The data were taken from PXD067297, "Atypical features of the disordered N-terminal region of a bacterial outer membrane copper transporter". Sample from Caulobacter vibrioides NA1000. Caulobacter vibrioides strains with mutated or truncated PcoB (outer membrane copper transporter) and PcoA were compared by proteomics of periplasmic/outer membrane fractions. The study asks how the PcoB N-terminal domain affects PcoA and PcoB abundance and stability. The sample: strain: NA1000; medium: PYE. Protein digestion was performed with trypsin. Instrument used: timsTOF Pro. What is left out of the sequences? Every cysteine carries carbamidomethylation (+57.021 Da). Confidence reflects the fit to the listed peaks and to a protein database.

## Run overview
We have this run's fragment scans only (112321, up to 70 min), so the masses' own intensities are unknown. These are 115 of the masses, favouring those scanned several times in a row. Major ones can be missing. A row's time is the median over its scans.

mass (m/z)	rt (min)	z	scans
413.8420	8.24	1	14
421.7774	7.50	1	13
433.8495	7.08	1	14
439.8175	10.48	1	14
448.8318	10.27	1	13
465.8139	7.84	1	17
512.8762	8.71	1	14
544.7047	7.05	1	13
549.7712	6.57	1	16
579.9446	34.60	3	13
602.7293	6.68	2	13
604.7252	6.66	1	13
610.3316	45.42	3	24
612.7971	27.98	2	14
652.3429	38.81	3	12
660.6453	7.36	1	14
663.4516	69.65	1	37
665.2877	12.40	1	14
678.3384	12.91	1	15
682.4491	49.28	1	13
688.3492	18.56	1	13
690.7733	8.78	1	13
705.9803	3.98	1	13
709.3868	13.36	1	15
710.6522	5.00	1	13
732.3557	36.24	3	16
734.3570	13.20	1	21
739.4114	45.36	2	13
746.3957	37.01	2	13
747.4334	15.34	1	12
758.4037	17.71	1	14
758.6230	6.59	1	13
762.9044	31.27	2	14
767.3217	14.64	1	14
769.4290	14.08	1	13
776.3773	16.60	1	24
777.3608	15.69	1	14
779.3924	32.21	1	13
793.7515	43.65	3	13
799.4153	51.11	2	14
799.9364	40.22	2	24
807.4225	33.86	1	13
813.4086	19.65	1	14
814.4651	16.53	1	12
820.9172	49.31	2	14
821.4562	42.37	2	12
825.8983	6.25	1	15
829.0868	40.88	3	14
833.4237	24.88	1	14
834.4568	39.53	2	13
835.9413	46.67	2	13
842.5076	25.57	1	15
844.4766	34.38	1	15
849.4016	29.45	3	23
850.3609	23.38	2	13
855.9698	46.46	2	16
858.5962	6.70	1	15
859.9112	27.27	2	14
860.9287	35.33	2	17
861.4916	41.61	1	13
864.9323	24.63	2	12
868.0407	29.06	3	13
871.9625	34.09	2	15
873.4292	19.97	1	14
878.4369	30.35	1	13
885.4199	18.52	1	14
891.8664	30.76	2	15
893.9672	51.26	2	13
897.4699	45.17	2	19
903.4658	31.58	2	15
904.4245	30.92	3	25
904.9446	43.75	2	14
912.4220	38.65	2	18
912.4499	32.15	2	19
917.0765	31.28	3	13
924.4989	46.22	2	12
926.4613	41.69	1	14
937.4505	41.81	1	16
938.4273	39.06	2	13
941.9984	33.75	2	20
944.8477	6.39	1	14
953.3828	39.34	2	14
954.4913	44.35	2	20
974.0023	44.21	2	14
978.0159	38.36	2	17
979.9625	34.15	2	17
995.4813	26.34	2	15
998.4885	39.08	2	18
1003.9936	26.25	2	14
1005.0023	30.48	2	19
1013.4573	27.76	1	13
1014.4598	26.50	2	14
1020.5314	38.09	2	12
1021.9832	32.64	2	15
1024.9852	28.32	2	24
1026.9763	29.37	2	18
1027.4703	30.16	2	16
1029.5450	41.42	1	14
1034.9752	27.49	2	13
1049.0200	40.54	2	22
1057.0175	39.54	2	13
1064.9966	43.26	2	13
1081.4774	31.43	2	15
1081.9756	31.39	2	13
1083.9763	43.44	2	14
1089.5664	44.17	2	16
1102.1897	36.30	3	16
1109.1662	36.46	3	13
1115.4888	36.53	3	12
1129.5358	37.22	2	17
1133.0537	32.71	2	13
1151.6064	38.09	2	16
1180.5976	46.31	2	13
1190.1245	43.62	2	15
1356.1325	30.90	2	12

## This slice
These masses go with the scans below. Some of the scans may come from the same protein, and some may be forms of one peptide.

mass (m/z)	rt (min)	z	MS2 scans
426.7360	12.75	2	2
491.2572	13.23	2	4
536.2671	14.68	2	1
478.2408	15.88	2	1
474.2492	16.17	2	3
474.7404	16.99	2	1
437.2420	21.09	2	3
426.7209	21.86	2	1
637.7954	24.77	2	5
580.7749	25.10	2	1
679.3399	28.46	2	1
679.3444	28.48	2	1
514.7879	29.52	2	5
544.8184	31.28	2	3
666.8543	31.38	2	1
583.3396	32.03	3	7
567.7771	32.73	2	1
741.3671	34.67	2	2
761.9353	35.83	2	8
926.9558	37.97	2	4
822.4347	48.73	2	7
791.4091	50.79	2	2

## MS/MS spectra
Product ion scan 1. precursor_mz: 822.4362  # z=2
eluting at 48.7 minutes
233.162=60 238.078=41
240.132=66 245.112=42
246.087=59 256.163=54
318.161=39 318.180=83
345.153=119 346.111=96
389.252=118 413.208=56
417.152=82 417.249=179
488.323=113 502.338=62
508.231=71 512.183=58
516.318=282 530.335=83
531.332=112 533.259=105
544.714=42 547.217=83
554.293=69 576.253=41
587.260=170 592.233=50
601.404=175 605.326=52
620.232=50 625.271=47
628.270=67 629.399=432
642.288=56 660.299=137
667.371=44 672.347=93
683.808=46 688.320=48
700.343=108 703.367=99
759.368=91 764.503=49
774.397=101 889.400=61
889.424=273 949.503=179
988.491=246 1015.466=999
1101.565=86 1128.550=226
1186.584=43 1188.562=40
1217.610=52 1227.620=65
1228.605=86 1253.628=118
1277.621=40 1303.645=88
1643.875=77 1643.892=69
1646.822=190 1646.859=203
Explained peaks: y9+ = 1015.466 | y9++ = 508.231 | y10+ +L = 1128.550 | y11+ +V = 1227.620 | b3+ +LFG = 318.180 | b4+ +V = 417.249 | b5+ +V = 516.318 | b6+ +L = 629.399 | a2+ = 233.162 | a4+ = 389.252 | a5+ = 488.323 | a6+ = 601.404 | internal GVV = 256.163
Ranked matches:
  LFGVVLPPSVSEDER | 0.90
Protein: LacI-family transcriptional regulator (CCNA_01556, A0A0H3C7Q7)

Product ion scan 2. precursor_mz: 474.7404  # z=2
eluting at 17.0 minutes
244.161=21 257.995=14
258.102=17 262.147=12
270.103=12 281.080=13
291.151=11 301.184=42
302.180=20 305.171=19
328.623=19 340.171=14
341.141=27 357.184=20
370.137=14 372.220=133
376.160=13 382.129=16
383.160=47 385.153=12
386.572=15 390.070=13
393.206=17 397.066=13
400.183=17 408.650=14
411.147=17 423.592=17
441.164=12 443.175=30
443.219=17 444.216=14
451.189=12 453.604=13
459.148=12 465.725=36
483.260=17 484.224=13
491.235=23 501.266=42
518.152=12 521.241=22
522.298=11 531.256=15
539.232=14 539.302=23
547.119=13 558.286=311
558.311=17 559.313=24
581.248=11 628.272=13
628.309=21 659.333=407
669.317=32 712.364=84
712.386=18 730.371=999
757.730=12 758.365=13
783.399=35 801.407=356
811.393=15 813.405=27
Explained peaks: y2+ +PK = 244.161 | y3+ +G = 301.184 | y4+ +A = 372.220 | y5+ +Q(deam) = 501.266 | y6+ +G = 558.286 | y7+ +T = 659.333 | y8+ +A = 730.371 | y9+ +A = 801.407 | y8-H2O+ = 712.364 | y9-H2O+ = 783.399
Ranked matches:
  FAATGQ(deam)AGPK | 0.99
Protein: ExbD-family protein (CCNA_00324, A0A0H3C4A4)

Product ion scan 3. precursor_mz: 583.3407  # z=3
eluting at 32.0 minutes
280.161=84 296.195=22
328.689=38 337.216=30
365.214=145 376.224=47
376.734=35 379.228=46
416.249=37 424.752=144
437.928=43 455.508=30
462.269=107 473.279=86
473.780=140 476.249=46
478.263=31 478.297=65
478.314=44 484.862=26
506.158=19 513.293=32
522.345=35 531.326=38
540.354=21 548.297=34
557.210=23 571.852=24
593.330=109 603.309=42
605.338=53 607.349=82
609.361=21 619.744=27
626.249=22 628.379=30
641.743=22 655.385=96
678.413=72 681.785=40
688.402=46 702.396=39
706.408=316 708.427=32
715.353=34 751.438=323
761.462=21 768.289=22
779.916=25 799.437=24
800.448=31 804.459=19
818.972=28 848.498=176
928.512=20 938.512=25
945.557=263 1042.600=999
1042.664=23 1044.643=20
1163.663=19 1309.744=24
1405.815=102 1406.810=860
Explained peaks: y5+ = 540.354 | y7+ +PN = 751.438 | y7++ = 376.224 | y8+ +P = 848.498 | y8++ = 424.752 | y9+ +P = 945.557 | y9++ = 473.279 | y10+ +P = 1042.600 | y13+ +PAV = 1309.744 | y13++ = 655.385 | y14+ +P = 1406.810 | b6+ = 607.349 | b7+ +V = 706.408 | y9-NH3+ = 928.512 | y10-NH3++ = 513.293 | b7-H2O+ = 688.402 | a7+ = 678.413 | internal PPAVP = 462.269 | internal PPNAPK = 605.338
Ranked matches:
  IDLPPAVPPPPNAPKPK | 0.99
Protein: ExbD-family protein (CCNA_00324, A0A0H3C4A4)

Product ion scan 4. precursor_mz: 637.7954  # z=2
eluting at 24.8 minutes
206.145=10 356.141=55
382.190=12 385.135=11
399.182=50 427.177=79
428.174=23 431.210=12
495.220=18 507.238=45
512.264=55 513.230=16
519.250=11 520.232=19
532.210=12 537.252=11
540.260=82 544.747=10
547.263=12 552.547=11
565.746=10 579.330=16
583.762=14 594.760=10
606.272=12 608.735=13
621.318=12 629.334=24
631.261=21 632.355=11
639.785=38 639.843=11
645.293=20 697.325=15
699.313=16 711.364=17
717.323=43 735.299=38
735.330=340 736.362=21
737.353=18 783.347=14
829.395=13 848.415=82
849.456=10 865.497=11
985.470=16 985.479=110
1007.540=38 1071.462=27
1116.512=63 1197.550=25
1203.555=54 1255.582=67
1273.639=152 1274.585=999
Explained peaks: y5+ = 507.238 | y7+ +PM = 735.330 | y8+ +L = 848.415 | y9+ +H = 985.479 | y10+ +M = 1116.512 | y11+ +S = 1203.555 | b4+ = 427.177 | b5+ +L = 540.260 | b10+ = 1071.462 | y7-H2O+ = 717.323 | a4+ = 399.182 | a5+ = 512.264 | prec+ = 1274.585 | internal SMH = 356.141 | internal MHL = 382.190 | internal PMSTD = 532.210
Ranked matches:
  ASMHLPMSTDGK | 0.99
Protein: Methylcrotonyl-CoA carboxylase biotin-containing subunit (CCNA_02250, A0A0H3C9X8)

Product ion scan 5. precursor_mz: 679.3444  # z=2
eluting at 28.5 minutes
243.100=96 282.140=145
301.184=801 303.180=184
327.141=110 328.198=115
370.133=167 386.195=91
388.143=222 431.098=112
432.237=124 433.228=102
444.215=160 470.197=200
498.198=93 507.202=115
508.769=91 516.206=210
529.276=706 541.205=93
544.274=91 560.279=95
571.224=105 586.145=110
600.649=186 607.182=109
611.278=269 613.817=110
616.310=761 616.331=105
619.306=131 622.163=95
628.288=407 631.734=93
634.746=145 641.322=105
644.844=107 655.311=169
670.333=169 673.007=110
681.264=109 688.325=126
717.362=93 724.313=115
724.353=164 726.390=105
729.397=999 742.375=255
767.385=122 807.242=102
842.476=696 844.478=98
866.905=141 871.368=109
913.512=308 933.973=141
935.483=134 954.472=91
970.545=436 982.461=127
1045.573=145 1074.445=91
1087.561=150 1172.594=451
Explained peaks: y3+ +PGK = 301.184 | y5+ +PM = 529.276 | y6+ +S = 616.310 | y7+ +L = 729.397 | y8+ +I = 842.476 | y9+ +A = 913.512 | y10+ +G = 970.545 | y12+ +SD = 1172.594 | b5+ = 388.143 | b7+ +GA = 516.206 | b9+ +IL = 742.375 | y13-NH3++ = 613.817 | b5-H2O+ = 370.133 | b7-H2O+ = 498.198 | b8-H2O+ = 611.278 | b9-H2O+ = 724.353 | prec-H2O++ = 670.333
Ranked matches:
  GGASDGAILSPMPGK | 0.99
Protein: Methylcrotonyl-CoA carboxylase biotin-containing subunit (CCNA_02250, A0A0H3C9X8)

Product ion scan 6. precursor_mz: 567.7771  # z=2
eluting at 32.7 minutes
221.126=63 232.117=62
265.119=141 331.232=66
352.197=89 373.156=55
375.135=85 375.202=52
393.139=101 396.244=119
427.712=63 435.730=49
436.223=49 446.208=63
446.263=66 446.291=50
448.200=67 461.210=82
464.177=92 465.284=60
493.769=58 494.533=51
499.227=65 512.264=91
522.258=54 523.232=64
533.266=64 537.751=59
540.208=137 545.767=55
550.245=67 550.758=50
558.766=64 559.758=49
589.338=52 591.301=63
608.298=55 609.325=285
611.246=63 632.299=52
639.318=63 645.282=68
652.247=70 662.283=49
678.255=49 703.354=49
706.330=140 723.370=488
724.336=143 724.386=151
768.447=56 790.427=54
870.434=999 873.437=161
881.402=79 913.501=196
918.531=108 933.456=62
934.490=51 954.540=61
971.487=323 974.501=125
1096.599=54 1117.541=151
Explained peaks: y3+ +ALK = 331.232 | y4+ +D = 446.263 | y5+ +Y = 609.325 | y6+ +N = 723.370 | y7+ +F = 870.434 | y8+ +T = 971.487 | b2+ +YT = 265.119 | internal NYD = 393.139 | internal NYDA = 464.177 | internal FNYD = 540.208
Ranked matches:
  YTFNYDALK | 0.99
Protein: DNA methyltransferase CcrM (ccrMIM, B8GZ33)

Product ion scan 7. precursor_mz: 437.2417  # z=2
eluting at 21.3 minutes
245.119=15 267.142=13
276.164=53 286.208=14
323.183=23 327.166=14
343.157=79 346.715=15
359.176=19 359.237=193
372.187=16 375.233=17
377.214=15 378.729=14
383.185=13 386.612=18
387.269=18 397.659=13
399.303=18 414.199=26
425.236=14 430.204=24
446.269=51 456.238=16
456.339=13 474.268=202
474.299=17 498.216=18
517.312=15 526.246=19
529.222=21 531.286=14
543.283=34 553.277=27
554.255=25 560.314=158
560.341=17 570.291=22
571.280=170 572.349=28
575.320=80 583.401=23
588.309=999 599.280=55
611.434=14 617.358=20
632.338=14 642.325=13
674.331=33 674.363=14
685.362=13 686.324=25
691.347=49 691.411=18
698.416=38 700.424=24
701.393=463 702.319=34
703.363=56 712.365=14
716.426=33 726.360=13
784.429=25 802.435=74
Explained peaks: y3+ +IAR = 359.237 | y4+ +D = 474.268 | y5+ +N = 588.309 | y6+ +I = 701.393 | y7+ +T = 802.435 | y5-H2O+ = 570.291 | y5-NH3+ = 571.280 | y7-H2O+ = 784.429 | b4-NH3+ = 383.185 | b5-NH3+ = 498.216 | internal NDIA = 414.199
Ranked matches:
  ATINDIAR | 0.99
Protein: LacI-family transcriptional regulator (CCNA_01556, A0A0H3C7Q7)

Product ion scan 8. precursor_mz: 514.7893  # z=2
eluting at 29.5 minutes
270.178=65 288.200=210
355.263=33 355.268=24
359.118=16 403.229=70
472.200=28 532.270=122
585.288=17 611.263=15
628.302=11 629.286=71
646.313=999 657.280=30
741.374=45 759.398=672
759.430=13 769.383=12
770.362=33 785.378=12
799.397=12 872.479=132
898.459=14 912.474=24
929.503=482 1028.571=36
Explained peaks: y2+ +IR = 288.200 | y3+ +D = 403.229 | y4+ +E = 532.270 | y5+ +N = 646.313 | y6+ +I = 759.398 | y7+ +L = 872.479 | y8+ +G = 929.503 | b3+ +VGL = 270.178 | b7+ = 741.374 | y5-H2O+ = 628.302 | y5-NH3+ = 629.286 | y8-NH3+ = 912.474 | prec+ = 1028.571 | internal NED = 359.118 | internal INED = 472.200
Ranked matches:
  VGLINEDIR | 0.99
Protein: ExbD-family protein (CCNA_00324, A0A0H3C4A4)

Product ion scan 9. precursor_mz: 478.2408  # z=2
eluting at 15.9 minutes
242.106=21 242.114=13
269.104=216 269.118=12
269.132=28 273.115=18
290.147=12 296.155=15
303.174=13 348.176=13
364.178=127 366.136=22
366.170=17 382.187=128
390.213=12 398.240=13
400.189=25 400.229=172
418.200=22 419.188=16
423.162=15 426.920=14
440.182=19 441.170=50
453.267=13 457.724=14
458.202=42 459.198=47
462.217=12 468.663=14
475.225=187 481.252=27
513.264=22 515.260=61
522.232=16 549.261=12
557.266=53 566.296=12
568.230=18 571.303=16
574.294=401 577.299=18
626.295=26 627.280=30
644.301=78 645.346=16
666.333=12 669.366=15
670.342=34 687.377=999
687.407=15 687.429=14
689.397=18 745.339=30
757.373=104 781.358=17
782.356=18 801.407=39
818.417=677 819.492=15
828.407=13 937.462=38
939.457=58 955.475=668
Explained peaks: y2+ +DR = 290.147 | y3+ +Q = 418.200 | y4+ +G = 475.225 | y5+ +V = 574.294 | y6+ +I = 687.377 | y7+ +M = 818.417 | b2+ +HM = 269.104 | b3+ +I = 382.187 | b4+ +V = 481.252 | b6+ +GQ = 666.333 | b7+ +D = 781.358 | y2-NH3+ = 273.115 | y3-H2O+ = 400.189 | y4-NH3+ = 458.202 | y5-NH3+ = 557.266 | y6-H2O+ = 669.366 | y6-NH3+ = 670.342 | y7-NH3+ = 801.407 | b3-H2O+ = 364.178 | prec+ = 955.475 | b7+ 13C = 782.356
Ranked matches:
  HMIVGQDR | 0.99
Protein: LacI-family transcriptional regulator (CCNA_01556, A0A0H3C7Q7)

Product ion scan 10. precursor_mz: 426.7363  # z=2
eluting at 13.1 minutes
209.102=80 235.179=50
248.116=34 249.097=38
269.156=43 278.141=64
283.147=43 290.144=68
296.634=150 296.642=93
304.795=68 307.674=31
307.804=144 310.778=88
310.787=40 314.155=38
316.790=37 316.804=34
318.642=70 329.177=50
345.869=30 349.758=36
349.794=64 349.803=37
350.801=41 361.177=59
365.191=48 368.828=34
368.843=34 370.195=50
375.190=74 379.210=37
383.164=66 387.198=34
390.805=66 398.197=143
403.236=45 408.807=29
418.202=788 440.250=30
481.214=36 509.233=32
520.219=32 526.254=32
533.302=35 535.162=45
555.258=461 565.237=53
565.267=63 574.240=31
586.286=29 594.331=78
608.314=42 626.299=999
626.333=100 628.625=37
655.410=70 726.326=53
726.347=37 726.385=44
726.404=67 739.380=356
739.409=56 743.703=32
Explained peaks: y2+ +DR = 290.144 | y3+ +A = 361.177 | y4+ +G = 418.202 | y5+ +H = 555.258 | y6+ +A = 626.299 | y7+ +I = 739.380 | y7++ = 370.195 | internal AH = 209.102 | internal IAHG = 379.210
Ranked matches:
  LIAHGADR | 0.99
Protein: Methylcrotonyl-CoA carboxylase biotin-containing subunit (CCNA_02250, A0A0H3C9X8)

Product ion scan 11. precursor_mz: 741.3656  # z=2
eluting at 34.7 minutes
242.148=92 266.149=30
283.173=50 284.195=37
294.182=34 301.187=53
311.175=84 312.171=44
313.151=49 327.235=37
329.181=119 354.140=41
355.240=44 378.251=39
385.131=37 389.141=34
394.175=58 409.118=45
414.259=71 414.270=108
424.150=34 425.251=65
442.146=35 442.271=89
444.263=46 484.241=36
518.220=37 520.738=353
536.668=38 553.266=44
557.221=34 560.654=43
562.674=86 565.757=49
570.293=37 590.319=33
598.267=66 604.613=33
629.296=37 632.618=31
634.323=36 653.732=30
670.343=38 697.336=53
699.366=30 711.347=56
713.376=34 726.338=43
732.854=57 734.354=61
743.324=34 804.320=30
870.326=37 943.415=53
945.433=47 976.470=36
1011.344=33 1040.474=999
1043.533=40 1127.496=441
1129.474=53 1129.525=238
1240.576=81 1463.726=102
Explained peaks: y3+ +CSK = 394.175 | y8+ = 943.415 | y9+ +P = 1040.474 | y9++ = 520.738 | y10+ +S = 1127.496 | y11+ +L = 1240.576 | b3+ +AGL = 242.148 | b4+ +L = 355.240 | b5+ +S = 442.271 | y13-NH3++ = 697.336 | a4+ = 327.235 | a5+ = 414.270 | prec-NH3++ = 732.854 | internal GLL = 284.195 | internal PGDTL = 484.241
Ranked matches:
  AGLLSPGDTLYCSK | 0.80
Protein: DNA methyltransferase CcrM (ccrMIM, B8GZ33), if the peptide is right

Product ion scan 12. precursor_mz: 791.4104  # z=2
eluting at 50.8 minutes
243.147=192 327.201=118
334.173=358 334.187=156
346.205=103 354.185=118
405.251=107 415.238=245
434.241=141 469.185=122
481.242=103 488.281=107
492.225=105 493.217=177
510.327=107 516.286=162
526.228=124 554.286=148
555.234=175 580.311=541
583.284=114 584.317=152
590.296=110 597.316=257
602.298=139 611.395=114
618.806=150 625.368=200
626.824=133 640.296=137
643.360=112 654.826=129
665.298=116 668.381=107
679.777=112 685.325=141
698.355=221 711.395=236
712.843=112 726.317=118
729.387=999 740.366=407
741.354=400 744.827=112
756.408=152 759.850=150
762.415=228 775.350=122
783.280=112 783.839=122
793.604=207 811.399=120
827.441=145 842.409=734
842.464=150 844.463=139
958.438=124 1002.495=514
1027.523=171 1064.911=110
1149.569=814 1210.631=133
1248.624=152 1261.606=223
Explained peaks: y5+ = 488.281 | y8+ +PGS = 729.387 | y9+ +L = 842.464 | y10+ +C = 1002.495 | y11+ +F = 1149.569 | y12+ +V = 1248.624 | y13++ +F = 698.355 | b3+ +SVF = 334.173 | b5+ +VF = 580.311
Ranked matches:
  SVFVFCLPGSNGAVK | 0.99
Protein: Molybdenum cofactor biosynthesis protein B (moaB, A0A0H3C3L0)

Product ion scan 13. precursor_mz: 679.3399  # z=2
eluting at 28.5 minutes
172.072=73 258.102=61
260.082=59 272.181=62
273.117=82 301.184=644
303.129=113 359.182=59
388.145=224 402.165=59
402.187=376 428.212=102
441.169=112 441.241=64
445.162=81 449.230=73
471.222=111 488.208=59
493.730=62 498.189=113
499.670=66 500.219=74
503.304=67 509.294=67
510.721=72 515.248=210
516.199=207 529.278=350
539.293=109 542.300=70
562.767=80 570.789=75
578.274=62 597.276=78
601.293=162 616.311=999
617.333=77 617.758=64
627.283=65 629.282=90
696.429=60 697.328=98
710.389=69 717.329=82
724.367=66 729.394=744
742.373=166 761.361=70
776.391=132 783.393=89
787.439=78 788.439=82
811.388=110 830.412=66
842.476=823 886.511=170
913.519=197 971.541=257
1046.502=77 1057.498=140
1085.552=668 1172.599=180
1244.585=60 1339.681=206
The same precursor as scan 5 and at about the same time. The peaks in common include scan 5's b9+, y3+, y5+, y6+, y7+, y8+, y9+ and y12+.
Explained peaks: y3+ +PGK = 301.184 | y5+ +PM = 529.278 | y6+ +S = 616.311 | y7+ +L = 729.394 | y8+ +I = 842.476 | y9+ +A = 913.519 | y11+ +DG = 1085.552 | y12+ +S = 1172.599 | b4+ = 273.117 | b5+ +D = 388.145 | b6+ +G = 445.162 | b7+ +A = 516.199 | b8+ +I = 629.282 | b9+ +L = 742.373 | b12+ +SPM = 1057.498 | b7-H2O+ = 498.189 | b9-H2O+ = 724.367 | b10-H2O+ = 811.388 | a7+ = 488.208 | a8+ = 601.293
Ranked matches:
  GGASDGAILSPMPGK | 0.99
Protein: Methylcrotonyl-CoA carboxylase biotin-containing subunit (CCNA_02250, A0A0H3C9X8)

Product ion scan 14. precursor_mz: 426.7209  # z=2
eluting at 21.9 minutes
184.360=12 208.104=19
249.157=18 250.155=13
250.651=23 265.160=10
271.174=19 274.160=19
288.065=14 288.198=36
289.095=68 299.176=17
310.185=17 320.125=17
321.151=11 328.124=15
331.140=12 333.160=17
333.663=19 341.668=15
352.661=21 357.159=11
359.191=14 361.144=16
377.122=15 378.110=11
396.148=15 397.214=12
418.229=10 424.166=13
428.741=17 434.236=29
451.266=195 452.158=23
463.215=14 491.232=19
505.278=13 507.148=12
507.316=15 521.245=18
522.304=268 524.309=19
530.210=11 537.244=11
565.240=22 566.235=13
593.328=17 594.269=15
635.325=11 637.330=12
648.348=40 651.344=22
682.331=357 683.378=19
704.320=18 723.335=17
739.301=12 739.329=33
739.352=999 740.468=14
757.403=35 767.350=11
Explained peaks: y2+ +IR = 288.198 | y3+ +Y = 451.266 | y4+ +A = 522.304 | y5+ +C = 682.331 | y5++ = 341.668 | y6+ +G = 739.352 | b3+ +IGC = 331.140 | b5+ +AY = 565.240 | y2-NH3+ = 271.174 | y3-NH3+ = 434.236 | y4-NH3+ = 505.278 | y5-NH3++ = 333.160 | a5+ = 537.244 | internal GCA = 289.095 | internal GCAY = 452.158
Ranked matches:
  IGCAYIR | 0.99
Protein: LacI-family transcriptional regulator (CCNA_01556, A0A0H3C7Q7)

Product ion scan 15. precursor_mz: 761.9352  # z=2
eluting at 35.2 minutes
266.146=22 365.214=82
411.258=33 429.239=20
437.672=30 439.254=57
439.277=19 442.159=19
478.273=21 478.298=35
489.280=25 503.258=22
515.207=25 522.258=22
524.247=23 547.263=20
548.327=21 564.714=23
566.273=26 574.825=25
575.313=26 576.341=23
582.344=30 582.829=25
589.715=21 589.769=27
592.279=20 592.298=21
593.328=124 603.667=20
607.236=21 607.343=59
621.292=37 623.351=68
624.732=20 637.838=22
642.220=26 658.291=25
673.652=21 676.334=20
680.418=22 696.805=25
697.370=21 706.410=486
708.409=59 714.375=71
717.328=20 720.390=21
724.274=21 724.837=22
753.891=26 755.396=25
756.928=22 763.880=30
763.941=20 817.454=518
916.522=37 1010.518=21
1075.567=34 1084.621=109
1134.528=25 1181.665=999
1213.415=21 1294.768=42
Against scan 3, the neutral mass is about 225.14 Da lighter. The peaks in common include that scan's b6+ and b7+. Shifted by that mass: scan 3's y8+ to 623.351 (y6+ here), y10+ to 817.454 (y8+ here), y13+ to 1084.621 (y11+ here), y14+ to 1181.665 (y12+ here).
Explained peaks: y4+ = 429.239 | y6+ +PP = 623.351 | y8+ +PP = 817.454 | y9+ +V = 916.522 | y11+ +PA = 1084.621 | y12+ +P = 1181.665 | b4+ = 439.254 | b6+ +PA = 607.343 | b7+ +V = 706.410 | a4+ = 411.258 | internal PPPPN = 503.258
Ranked matches:
  IDLPPAVPPPPNAPK | 0.99
Protein: ExbD-family protein (CCNA_00324, A0A0H3C4A4)

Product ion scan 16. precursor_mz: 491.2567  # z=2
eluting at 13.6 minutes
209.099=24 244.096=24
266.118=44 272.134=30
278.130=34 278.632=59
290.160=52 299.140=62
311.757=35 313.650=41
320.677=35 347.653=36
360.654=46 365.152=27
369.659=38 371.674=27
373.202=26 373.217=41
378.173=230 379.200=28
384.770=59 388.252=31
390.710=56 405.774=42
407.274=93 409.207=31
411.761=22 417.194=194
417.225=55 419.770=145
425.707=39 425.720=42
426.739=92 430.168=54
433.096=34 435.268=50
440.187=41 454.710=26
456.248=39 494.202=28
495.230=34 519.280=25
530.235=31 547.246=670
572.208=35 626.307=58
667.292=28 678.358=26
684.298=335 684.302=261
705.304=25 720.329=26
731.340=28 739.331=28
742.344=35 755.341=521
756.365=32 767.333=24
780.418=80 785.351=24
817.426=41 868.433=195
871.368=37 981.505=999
Against scan 10, the neutral mass is about 129.04 Da heavier. Moved by the same mass: that scan's y4+ to 547.246 (y5+ here), y5+ to 684.302 (y6+ here), y6+ to 755.341 (y7+ here), y7+ to 868.433 (y8+ here).
Explained peaks: y5+ = 547.246 | y6+ +H = 684.302 | y7+ +A = 755.341 | y7++ = 378.173 | y8+ +I = 868.433 | b4+ = 435.268 | b7+ +GAD = 678.358 | y7-NH3++ = 369.659 | y8-H2O++ = 425.707 | b8-NH3+ = 817.426 | a4+ = 407.274 | prec+ = 981.505
Ranked matches:
  LIAHGADRE | 0.98
Protein: Methylcrotonyl-CoA carboxylase biotin-containing subunit (CCNA_02250, A0A0H3C9X8)

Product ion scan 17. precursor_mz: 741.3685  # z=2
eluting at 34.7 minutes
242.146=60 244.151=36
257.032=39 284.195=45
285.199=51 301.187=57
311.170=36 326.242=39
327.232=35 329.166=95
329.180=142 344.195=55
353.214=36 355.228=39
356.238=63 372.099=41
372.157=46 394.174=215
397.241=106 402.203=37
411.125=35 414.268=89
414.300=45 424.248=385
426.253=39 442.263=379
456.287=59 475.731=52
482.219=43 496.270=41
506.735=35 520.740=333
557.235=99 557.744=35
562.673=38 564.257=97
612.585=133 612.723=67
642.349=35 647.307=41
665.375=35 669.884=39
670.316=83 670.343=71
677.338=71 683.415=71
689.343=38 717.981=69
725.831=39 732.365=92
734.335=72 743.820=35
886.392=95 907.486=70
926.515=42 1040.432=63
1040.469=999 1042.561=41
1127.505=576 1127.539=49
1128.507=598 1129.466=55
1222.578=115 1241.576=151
Explained peaks: y3+ +CSK = 394.174 | y4+ +Y = 557.235 | y5+ +L = 670.316 | y7+ +DT = 886.392 | y9+ +PG = 1040.469 | y9++ = 520.740 | y10+ +S = 1127.505 | y10++ = 564.257 | y12++ +LL = 677.338 | b3+ +AGL = 242.146 | b4+ +L = 355.228 | b5+ +S = 442.263 | y11-H2O+ = 1222.578 | b5-H2O+ = 424.248 | b10-H2O+ = 907.486 | a5+ = 414.268 | prec-H2O++ = 732.365 | internal GLL = 284.195 | y10+ 13C = 1128.507
Ranked matches:
  AGLLSPGDTLYCSK | 0.99
Protein: DNA methyltransferase CcrM (ccrMIM, B8GZ33)

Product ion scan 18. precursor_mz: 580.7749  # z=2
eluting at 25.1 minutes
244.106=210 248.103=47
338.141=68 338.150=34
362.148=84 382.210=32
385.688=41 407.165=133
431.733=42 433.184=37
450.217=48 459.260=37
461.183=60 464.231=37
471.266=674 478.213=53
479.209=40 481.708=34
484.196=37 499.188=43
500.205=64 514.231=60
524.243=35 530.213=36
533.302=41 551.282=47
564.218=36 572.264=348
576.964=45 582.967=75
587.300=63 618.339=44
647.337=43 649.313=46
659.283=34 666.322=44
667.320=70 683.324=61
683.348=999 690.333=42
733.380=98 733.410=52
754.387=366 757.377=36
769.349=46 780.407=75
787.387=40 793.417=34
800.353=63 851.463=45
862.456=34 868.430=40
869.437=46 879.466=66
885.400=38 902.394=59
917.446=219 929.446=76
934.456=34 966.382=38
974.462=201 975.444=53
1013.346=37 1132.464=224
Explained peaks: y4+ = 471.266 | y6+ +PD = 683.348 | y7+ +A = 754.387 | y8+ +Y = 917.446 | y9+ +G = 974.462 | b2+ +WG = 244.106 | b3+ +Y = 407.165 | b4+ +A = 478.213 | y6-NH3+ = 666.322 | y8-H2O++ = 450.217 | prec-NH3++ = 572.264
Ranked matches:
  WGYAPDPQAR | 0.99
Protein: LacI-family transcriptional regulator (CCNA_01556, A0A0H3C7Q7)

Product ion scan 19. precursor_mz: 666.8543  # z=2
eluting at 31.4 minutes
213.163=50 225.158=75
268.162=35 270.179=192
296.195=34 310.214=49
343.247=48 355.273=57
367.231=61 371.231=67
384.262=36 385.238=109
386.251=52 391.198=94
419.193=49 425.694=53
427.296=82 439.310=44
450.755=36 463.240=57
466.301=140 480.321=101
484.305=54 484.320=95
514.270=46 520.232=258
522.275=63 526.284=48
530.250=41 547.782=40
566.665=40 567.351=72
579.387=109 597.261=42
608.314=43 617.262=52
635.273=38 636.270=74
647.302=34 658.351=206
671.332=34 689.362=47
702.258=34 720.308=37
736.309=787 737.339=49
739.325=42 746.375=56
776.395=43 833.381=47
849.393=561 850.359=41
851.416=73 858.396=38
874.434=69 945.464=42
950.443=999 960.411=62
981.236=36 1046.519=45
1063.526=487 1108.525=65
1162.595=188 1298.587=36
Explained peaks: y3+ +RDE = 419.193 | y4+ +T = 520.232 | y5+ +D = 635.273 | y6+ +T = 736.309 | y7+ +I = 849.393 | y8+ +T = 950.443 | y9+ +L = 1063.526 | y10+ +V = 1162.595 | b3+ +VAV = 270.179 | b5+ +LT = 484.320 | y5-H2O+ = 617.262 | y9-NH3+ = 1046.519 | y11-H2O++ = 608.314 | b5-H2O+ = 466.301 | b6-H2O+ = 579.387 | prec-NH3++ = 658.351
Ranked matches:
  VAVLTITDTRDE | 0.99
Protein: Molybdenum cofactor biosynthesis protein B (moaB, A0A0H3C3L0)

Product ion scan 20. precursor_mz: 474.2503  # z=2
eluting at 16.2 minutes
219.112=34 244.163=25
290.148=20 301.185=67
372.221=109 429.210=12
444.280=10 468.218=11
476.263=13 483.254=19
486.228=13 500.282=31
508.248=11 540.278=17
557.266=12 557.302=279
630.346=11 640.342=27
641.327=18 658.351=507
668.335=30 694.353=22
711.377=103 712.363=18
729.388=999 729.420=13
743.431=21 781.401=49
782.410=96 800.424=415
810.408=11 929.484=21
Relative to scan 2, this peptide measures about 0.98 Da lighter. The peaks in common include scan 2's y2+, y3+ and y4+. Shifted by that mass: scan 2's y5+ to 500.282, y6+ to 557.302, y7+ to 658.351, y8+ to 729.388, y9+ to 800.424.
Explained peaks: y2+ +PK = 244.163 | y3+ +G = 301.185 | y4+ +A = 372.221 | y5+ +Q = 500.282 | y6+ +G = 557.302 | y7+ +T = 658.351 | y8+ +A = 729.388 | y9+ +A = 800.424 | b2+ +FA = 219.112 | b3+ +A = 290.148 | y5-NH3+ = 483.254 | y6-NH3+ = 540.278 | y7-H2O+ = 640.342 | y7-NH3+ = 641.327 | y8-H2O+ = 711.377 | y8-NH3+ = 712.363 | y9-H2O+ = 782.410
Ranked matches:
  FAATGQAGPK | 0.99
Protein: ExbD-family protein (CCNA_00324, A0A0H3C4A4)

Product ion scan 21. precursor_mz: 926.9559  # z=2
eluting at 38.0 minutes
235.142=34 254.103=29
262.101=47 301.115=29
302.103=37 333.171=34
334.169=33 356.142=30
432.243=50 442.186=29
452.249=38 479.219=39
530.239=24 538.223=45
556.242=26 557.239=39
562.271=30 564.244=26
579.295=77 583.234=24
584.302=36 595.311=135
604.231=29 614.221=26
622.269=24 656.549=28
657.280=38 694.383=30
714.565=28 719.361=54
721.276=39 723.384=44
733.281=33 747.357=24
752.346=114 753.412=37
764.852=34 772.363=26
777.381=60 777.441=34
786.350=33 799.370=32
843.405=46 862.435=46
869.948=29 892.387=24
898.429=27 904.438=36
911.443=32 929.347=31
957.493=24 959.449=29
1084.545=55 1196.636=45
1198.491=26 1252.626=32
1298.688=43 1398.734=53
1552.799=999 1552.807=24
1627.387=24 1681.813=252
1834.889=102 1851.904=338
Explained peaks: y3+ +DAK = 333.171 | y4+ +V = 432.243 | y5+ +Y = 595.311 | y6+ +V = 694.383 | y11+ = 1196.636 | y13+ +TT = 1398.734 | y15+ +PG = 1552.799 | y16+ +E = 1681.813 | y17++ +G = 869.948 | b3+ +NGE = 301.115 | b6+ +PGT = 556.242 | b7+ +T = 657.280 | b10+ +IAG = 898.429 | y14-H2O++ = 719.361 | b6-H2O+ = 538.223 | b8-H2O+ = 752.346
Ranked matches:
  NGEPGTTIAGNFVYVDAK | 0.99
Protein: Uncharacterized protein (CCNA_01505, A0A0H3C6S9)

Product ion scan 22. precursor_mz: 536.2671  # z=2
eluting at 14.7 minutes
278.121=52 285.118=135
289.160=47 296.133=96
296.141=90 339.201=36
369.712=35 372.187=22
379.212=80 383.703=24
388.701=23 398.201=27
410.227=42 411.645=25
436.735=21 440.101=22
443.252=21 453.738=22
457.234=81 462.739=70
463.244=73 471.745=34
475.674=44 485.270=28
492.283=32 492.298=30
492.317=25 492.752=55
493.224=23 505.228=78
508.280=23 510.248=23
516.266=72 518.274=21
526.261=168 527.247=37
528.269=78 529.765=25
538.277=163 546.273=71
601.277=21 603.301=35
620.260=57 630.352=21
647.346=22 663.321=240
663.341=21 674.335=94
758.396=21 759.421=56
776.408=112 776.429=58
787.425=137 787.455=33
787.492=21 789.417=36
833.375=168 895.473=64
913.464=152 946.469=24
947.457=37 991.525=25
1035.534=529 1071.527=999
Explained peaks: y2+ +HE = 285.118 | y3+ +L = 398.201 | y5+ +GA = 526.261 | y6+ +H = 663.321 | y7+ +L = 776.408 | y7++ = 388.701 | y8+ +H = 913.464 | y8++ = 457.234 | y9++ +A = 492.752 | b3+ +SAH = 296.133 | b5+ +LH = 546.273 | b6+ +G = 603.301 | b7+ +A = 674.335 | b8+ +L = 787.425 | b9++ +H = 462.739 | y7-H2O+ = 758.396 | b3-H2O+ = 278.121 | b5-H2O+ = 528.269 | b9-H2O++ = 453.738 | a8+ = 759.421 | prec+ = 1071.527 | b9++ 13C = 463.244
Ranked matches:
  SAHLHGALHE | 0.99
Protein: carbonic anhydrase (CCNA_03687, A0A0H3CE14)

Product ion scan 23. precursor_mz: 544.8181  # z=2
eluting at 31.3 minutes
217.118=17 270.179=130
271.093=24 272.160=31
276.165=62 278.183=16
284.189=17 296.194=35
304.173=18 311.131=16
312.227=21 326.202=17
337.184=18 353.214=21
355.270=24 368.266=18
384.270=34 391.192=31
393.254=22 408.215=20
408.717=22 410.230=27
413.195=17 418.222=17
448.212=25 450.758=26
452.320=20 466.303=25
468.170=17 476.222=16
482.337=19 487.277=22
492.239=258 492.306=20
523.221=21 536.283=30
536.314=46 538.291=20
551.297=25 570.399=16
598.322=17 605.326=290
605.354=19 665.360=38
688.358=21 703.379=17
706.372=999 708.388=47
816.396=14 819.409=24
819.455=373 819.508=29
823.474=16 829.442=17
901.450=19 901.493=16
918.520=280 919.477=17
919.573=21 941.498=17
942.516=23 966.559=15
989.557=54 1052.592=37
Against scan 19, this peptide measures about 244.07 Da lighter. Shared peaks include scan 19's b3+. Shifted by that mass: that scan's y4+ to 276.165 (y2+ here), y5+ to 391.192 (y3+ here), y6+ to 492.239 (y4+ here), y7+ to 605.326 (y5+ here), y8+ to 706.372 (y6+ here).
Explained peaks: y2+ +TR = 276.165 | y3+ +D = 391.192 | y4+ +T = 492.239 | y5+ +I = 605.326 | y6+ +T = 706.372 | y7+ +L = 819.455 | y7++ = 410.230 | y8+ +V = 918.520 | y9+ +A = 989.557 | b3+ +VAV = 270.179 | y6-H2O+ = 688.358 | y8-NH3+ = 901.493 | y8-H2O++ = 450.758 | b5-H2O+ = 466.303
Ranked matches:
  VAVLTITDTR | 0.99
Protein: Molybdenum cofactor biosynthesis protein B (moaB, A0A0H3C3L0)

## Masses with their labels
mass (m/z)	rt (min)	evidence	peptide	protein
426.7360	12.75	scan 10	LIAHGADR	Methylcrotonyl-CoA carboxylase biotin-containing subunit (A0A0H3C9X8)
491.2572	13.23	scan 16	LIAHGADRE	Methylcrotonyl-CoA carboxylase biotin-containing subunit (A0A0H3C9X8)
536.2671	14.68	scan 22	SAHLHGALHE	carbonic anhydrase (A0A0H3CE14)
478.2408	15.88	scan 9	HMIVGQDR	LacI-family transcriptional regulator (A0A0H3C7Q7)
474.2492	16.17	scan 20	FAATGQAGPK	ExbD-family protein (A0A0H3C4A4)
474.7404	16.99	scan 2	FAATGQ(deam)AGPK	ExbD-family protein (A0A0H3C4A4)
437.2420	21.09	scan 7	ATINDIAR	LacI-family transcriptional regulator (A0A0H3C7Q7)
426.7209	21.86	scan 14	IGCAYIR	LacI-family transcriptional regulator (A0A0H3C7Q7)
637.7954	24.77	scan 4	ASMHLPMSTDGK	Methylcrotonyl-CoA carboxylase biotin-containing subunit (A0A0H3C9X8)
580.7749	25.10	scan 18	WGYAPDPQAR	LacI-family transcriptional regulator (A0A0H3C7Q7)
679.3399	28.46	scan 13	GGASDGAILSPMPGK	Methylcrotonyl-CoA carboxylase biotin-containing subunit (A0A0H3C9X8)
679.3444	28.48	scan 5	GGASDGAILSPMPGK	Methylcrotonyl-CoA carboxylase biotin-containing subunit (A0A0H3C9X8)
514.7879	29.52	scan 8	VGLINEDIR	ExbD-family protein (A0A0H3C4A4)
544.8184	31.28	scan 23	VAVLTITDTR	moaB
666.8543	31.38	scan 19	VAVLTITDTRDE	moaB
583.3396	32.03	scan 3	IDLPPAVPPPPNAPKPK	ExbD-family protein (A0A0H3C4A4)
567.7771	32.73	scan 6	YTFNYDALK	ccrMIM
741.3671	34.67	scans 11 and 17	AGLLSPGDTLYCSK	ccrMIM
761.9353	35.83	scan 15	IDLPPAVPPPPNAPK	ExbD-family protein (A0A0H3C4A4)
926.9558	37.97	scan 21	NGEPGTTIAGNFVYVDAK	Uncharacterized protein (A0A0H3C6S9)
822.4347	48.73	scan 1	LFGVVLPPSVSEDER	LacI-family transcriptional regulator (A0A0H3C7Q7)
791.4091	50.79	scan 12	SVFVFCLPGSNGAVK	moaB

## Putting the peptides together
- Scans 1, 7, 9, 14 and 18: 5 peptides of LacI-family transcriptional regulator (CCNA_01556, A0A0H3C7Q7). These scans cover residues 25-32, 66-75, 140-154, 162-168 and 179-186 of its 357 residues.
- Scans 2, 3, 8, 15 and 20: 4 peptides of ExbD-family protein (CCNA_00324, A0A0H3C4A4). These scans cover residues 53-69, 102-111 and 144-152 of its 152 residues.
- Scans 4, 5, 10, 13 and 16: 4 peptides of Methylcrotonyl-CoA carboxylase biotin-containing subunit (CCNA_02250, A0A0H3C9X8). These scans cover residues 393-401, 500-511 and 577-591 of its 654 residues.
- Scans 6 and 17: 2 peptides of DNA methyltransferase CcrM (ccrMIM, B8GZ33). These scans cover residues 149-157 and 281-294 of its 358 residues. Scan 11 may belong here too.
- Scans 12, 19 and 23: 3 peptides of Molybdenum cofactor biosynthesis protein B (moaB, A0A0H3C3L0). These scans cover residues 22-33 and 139-153 of its 183 residues.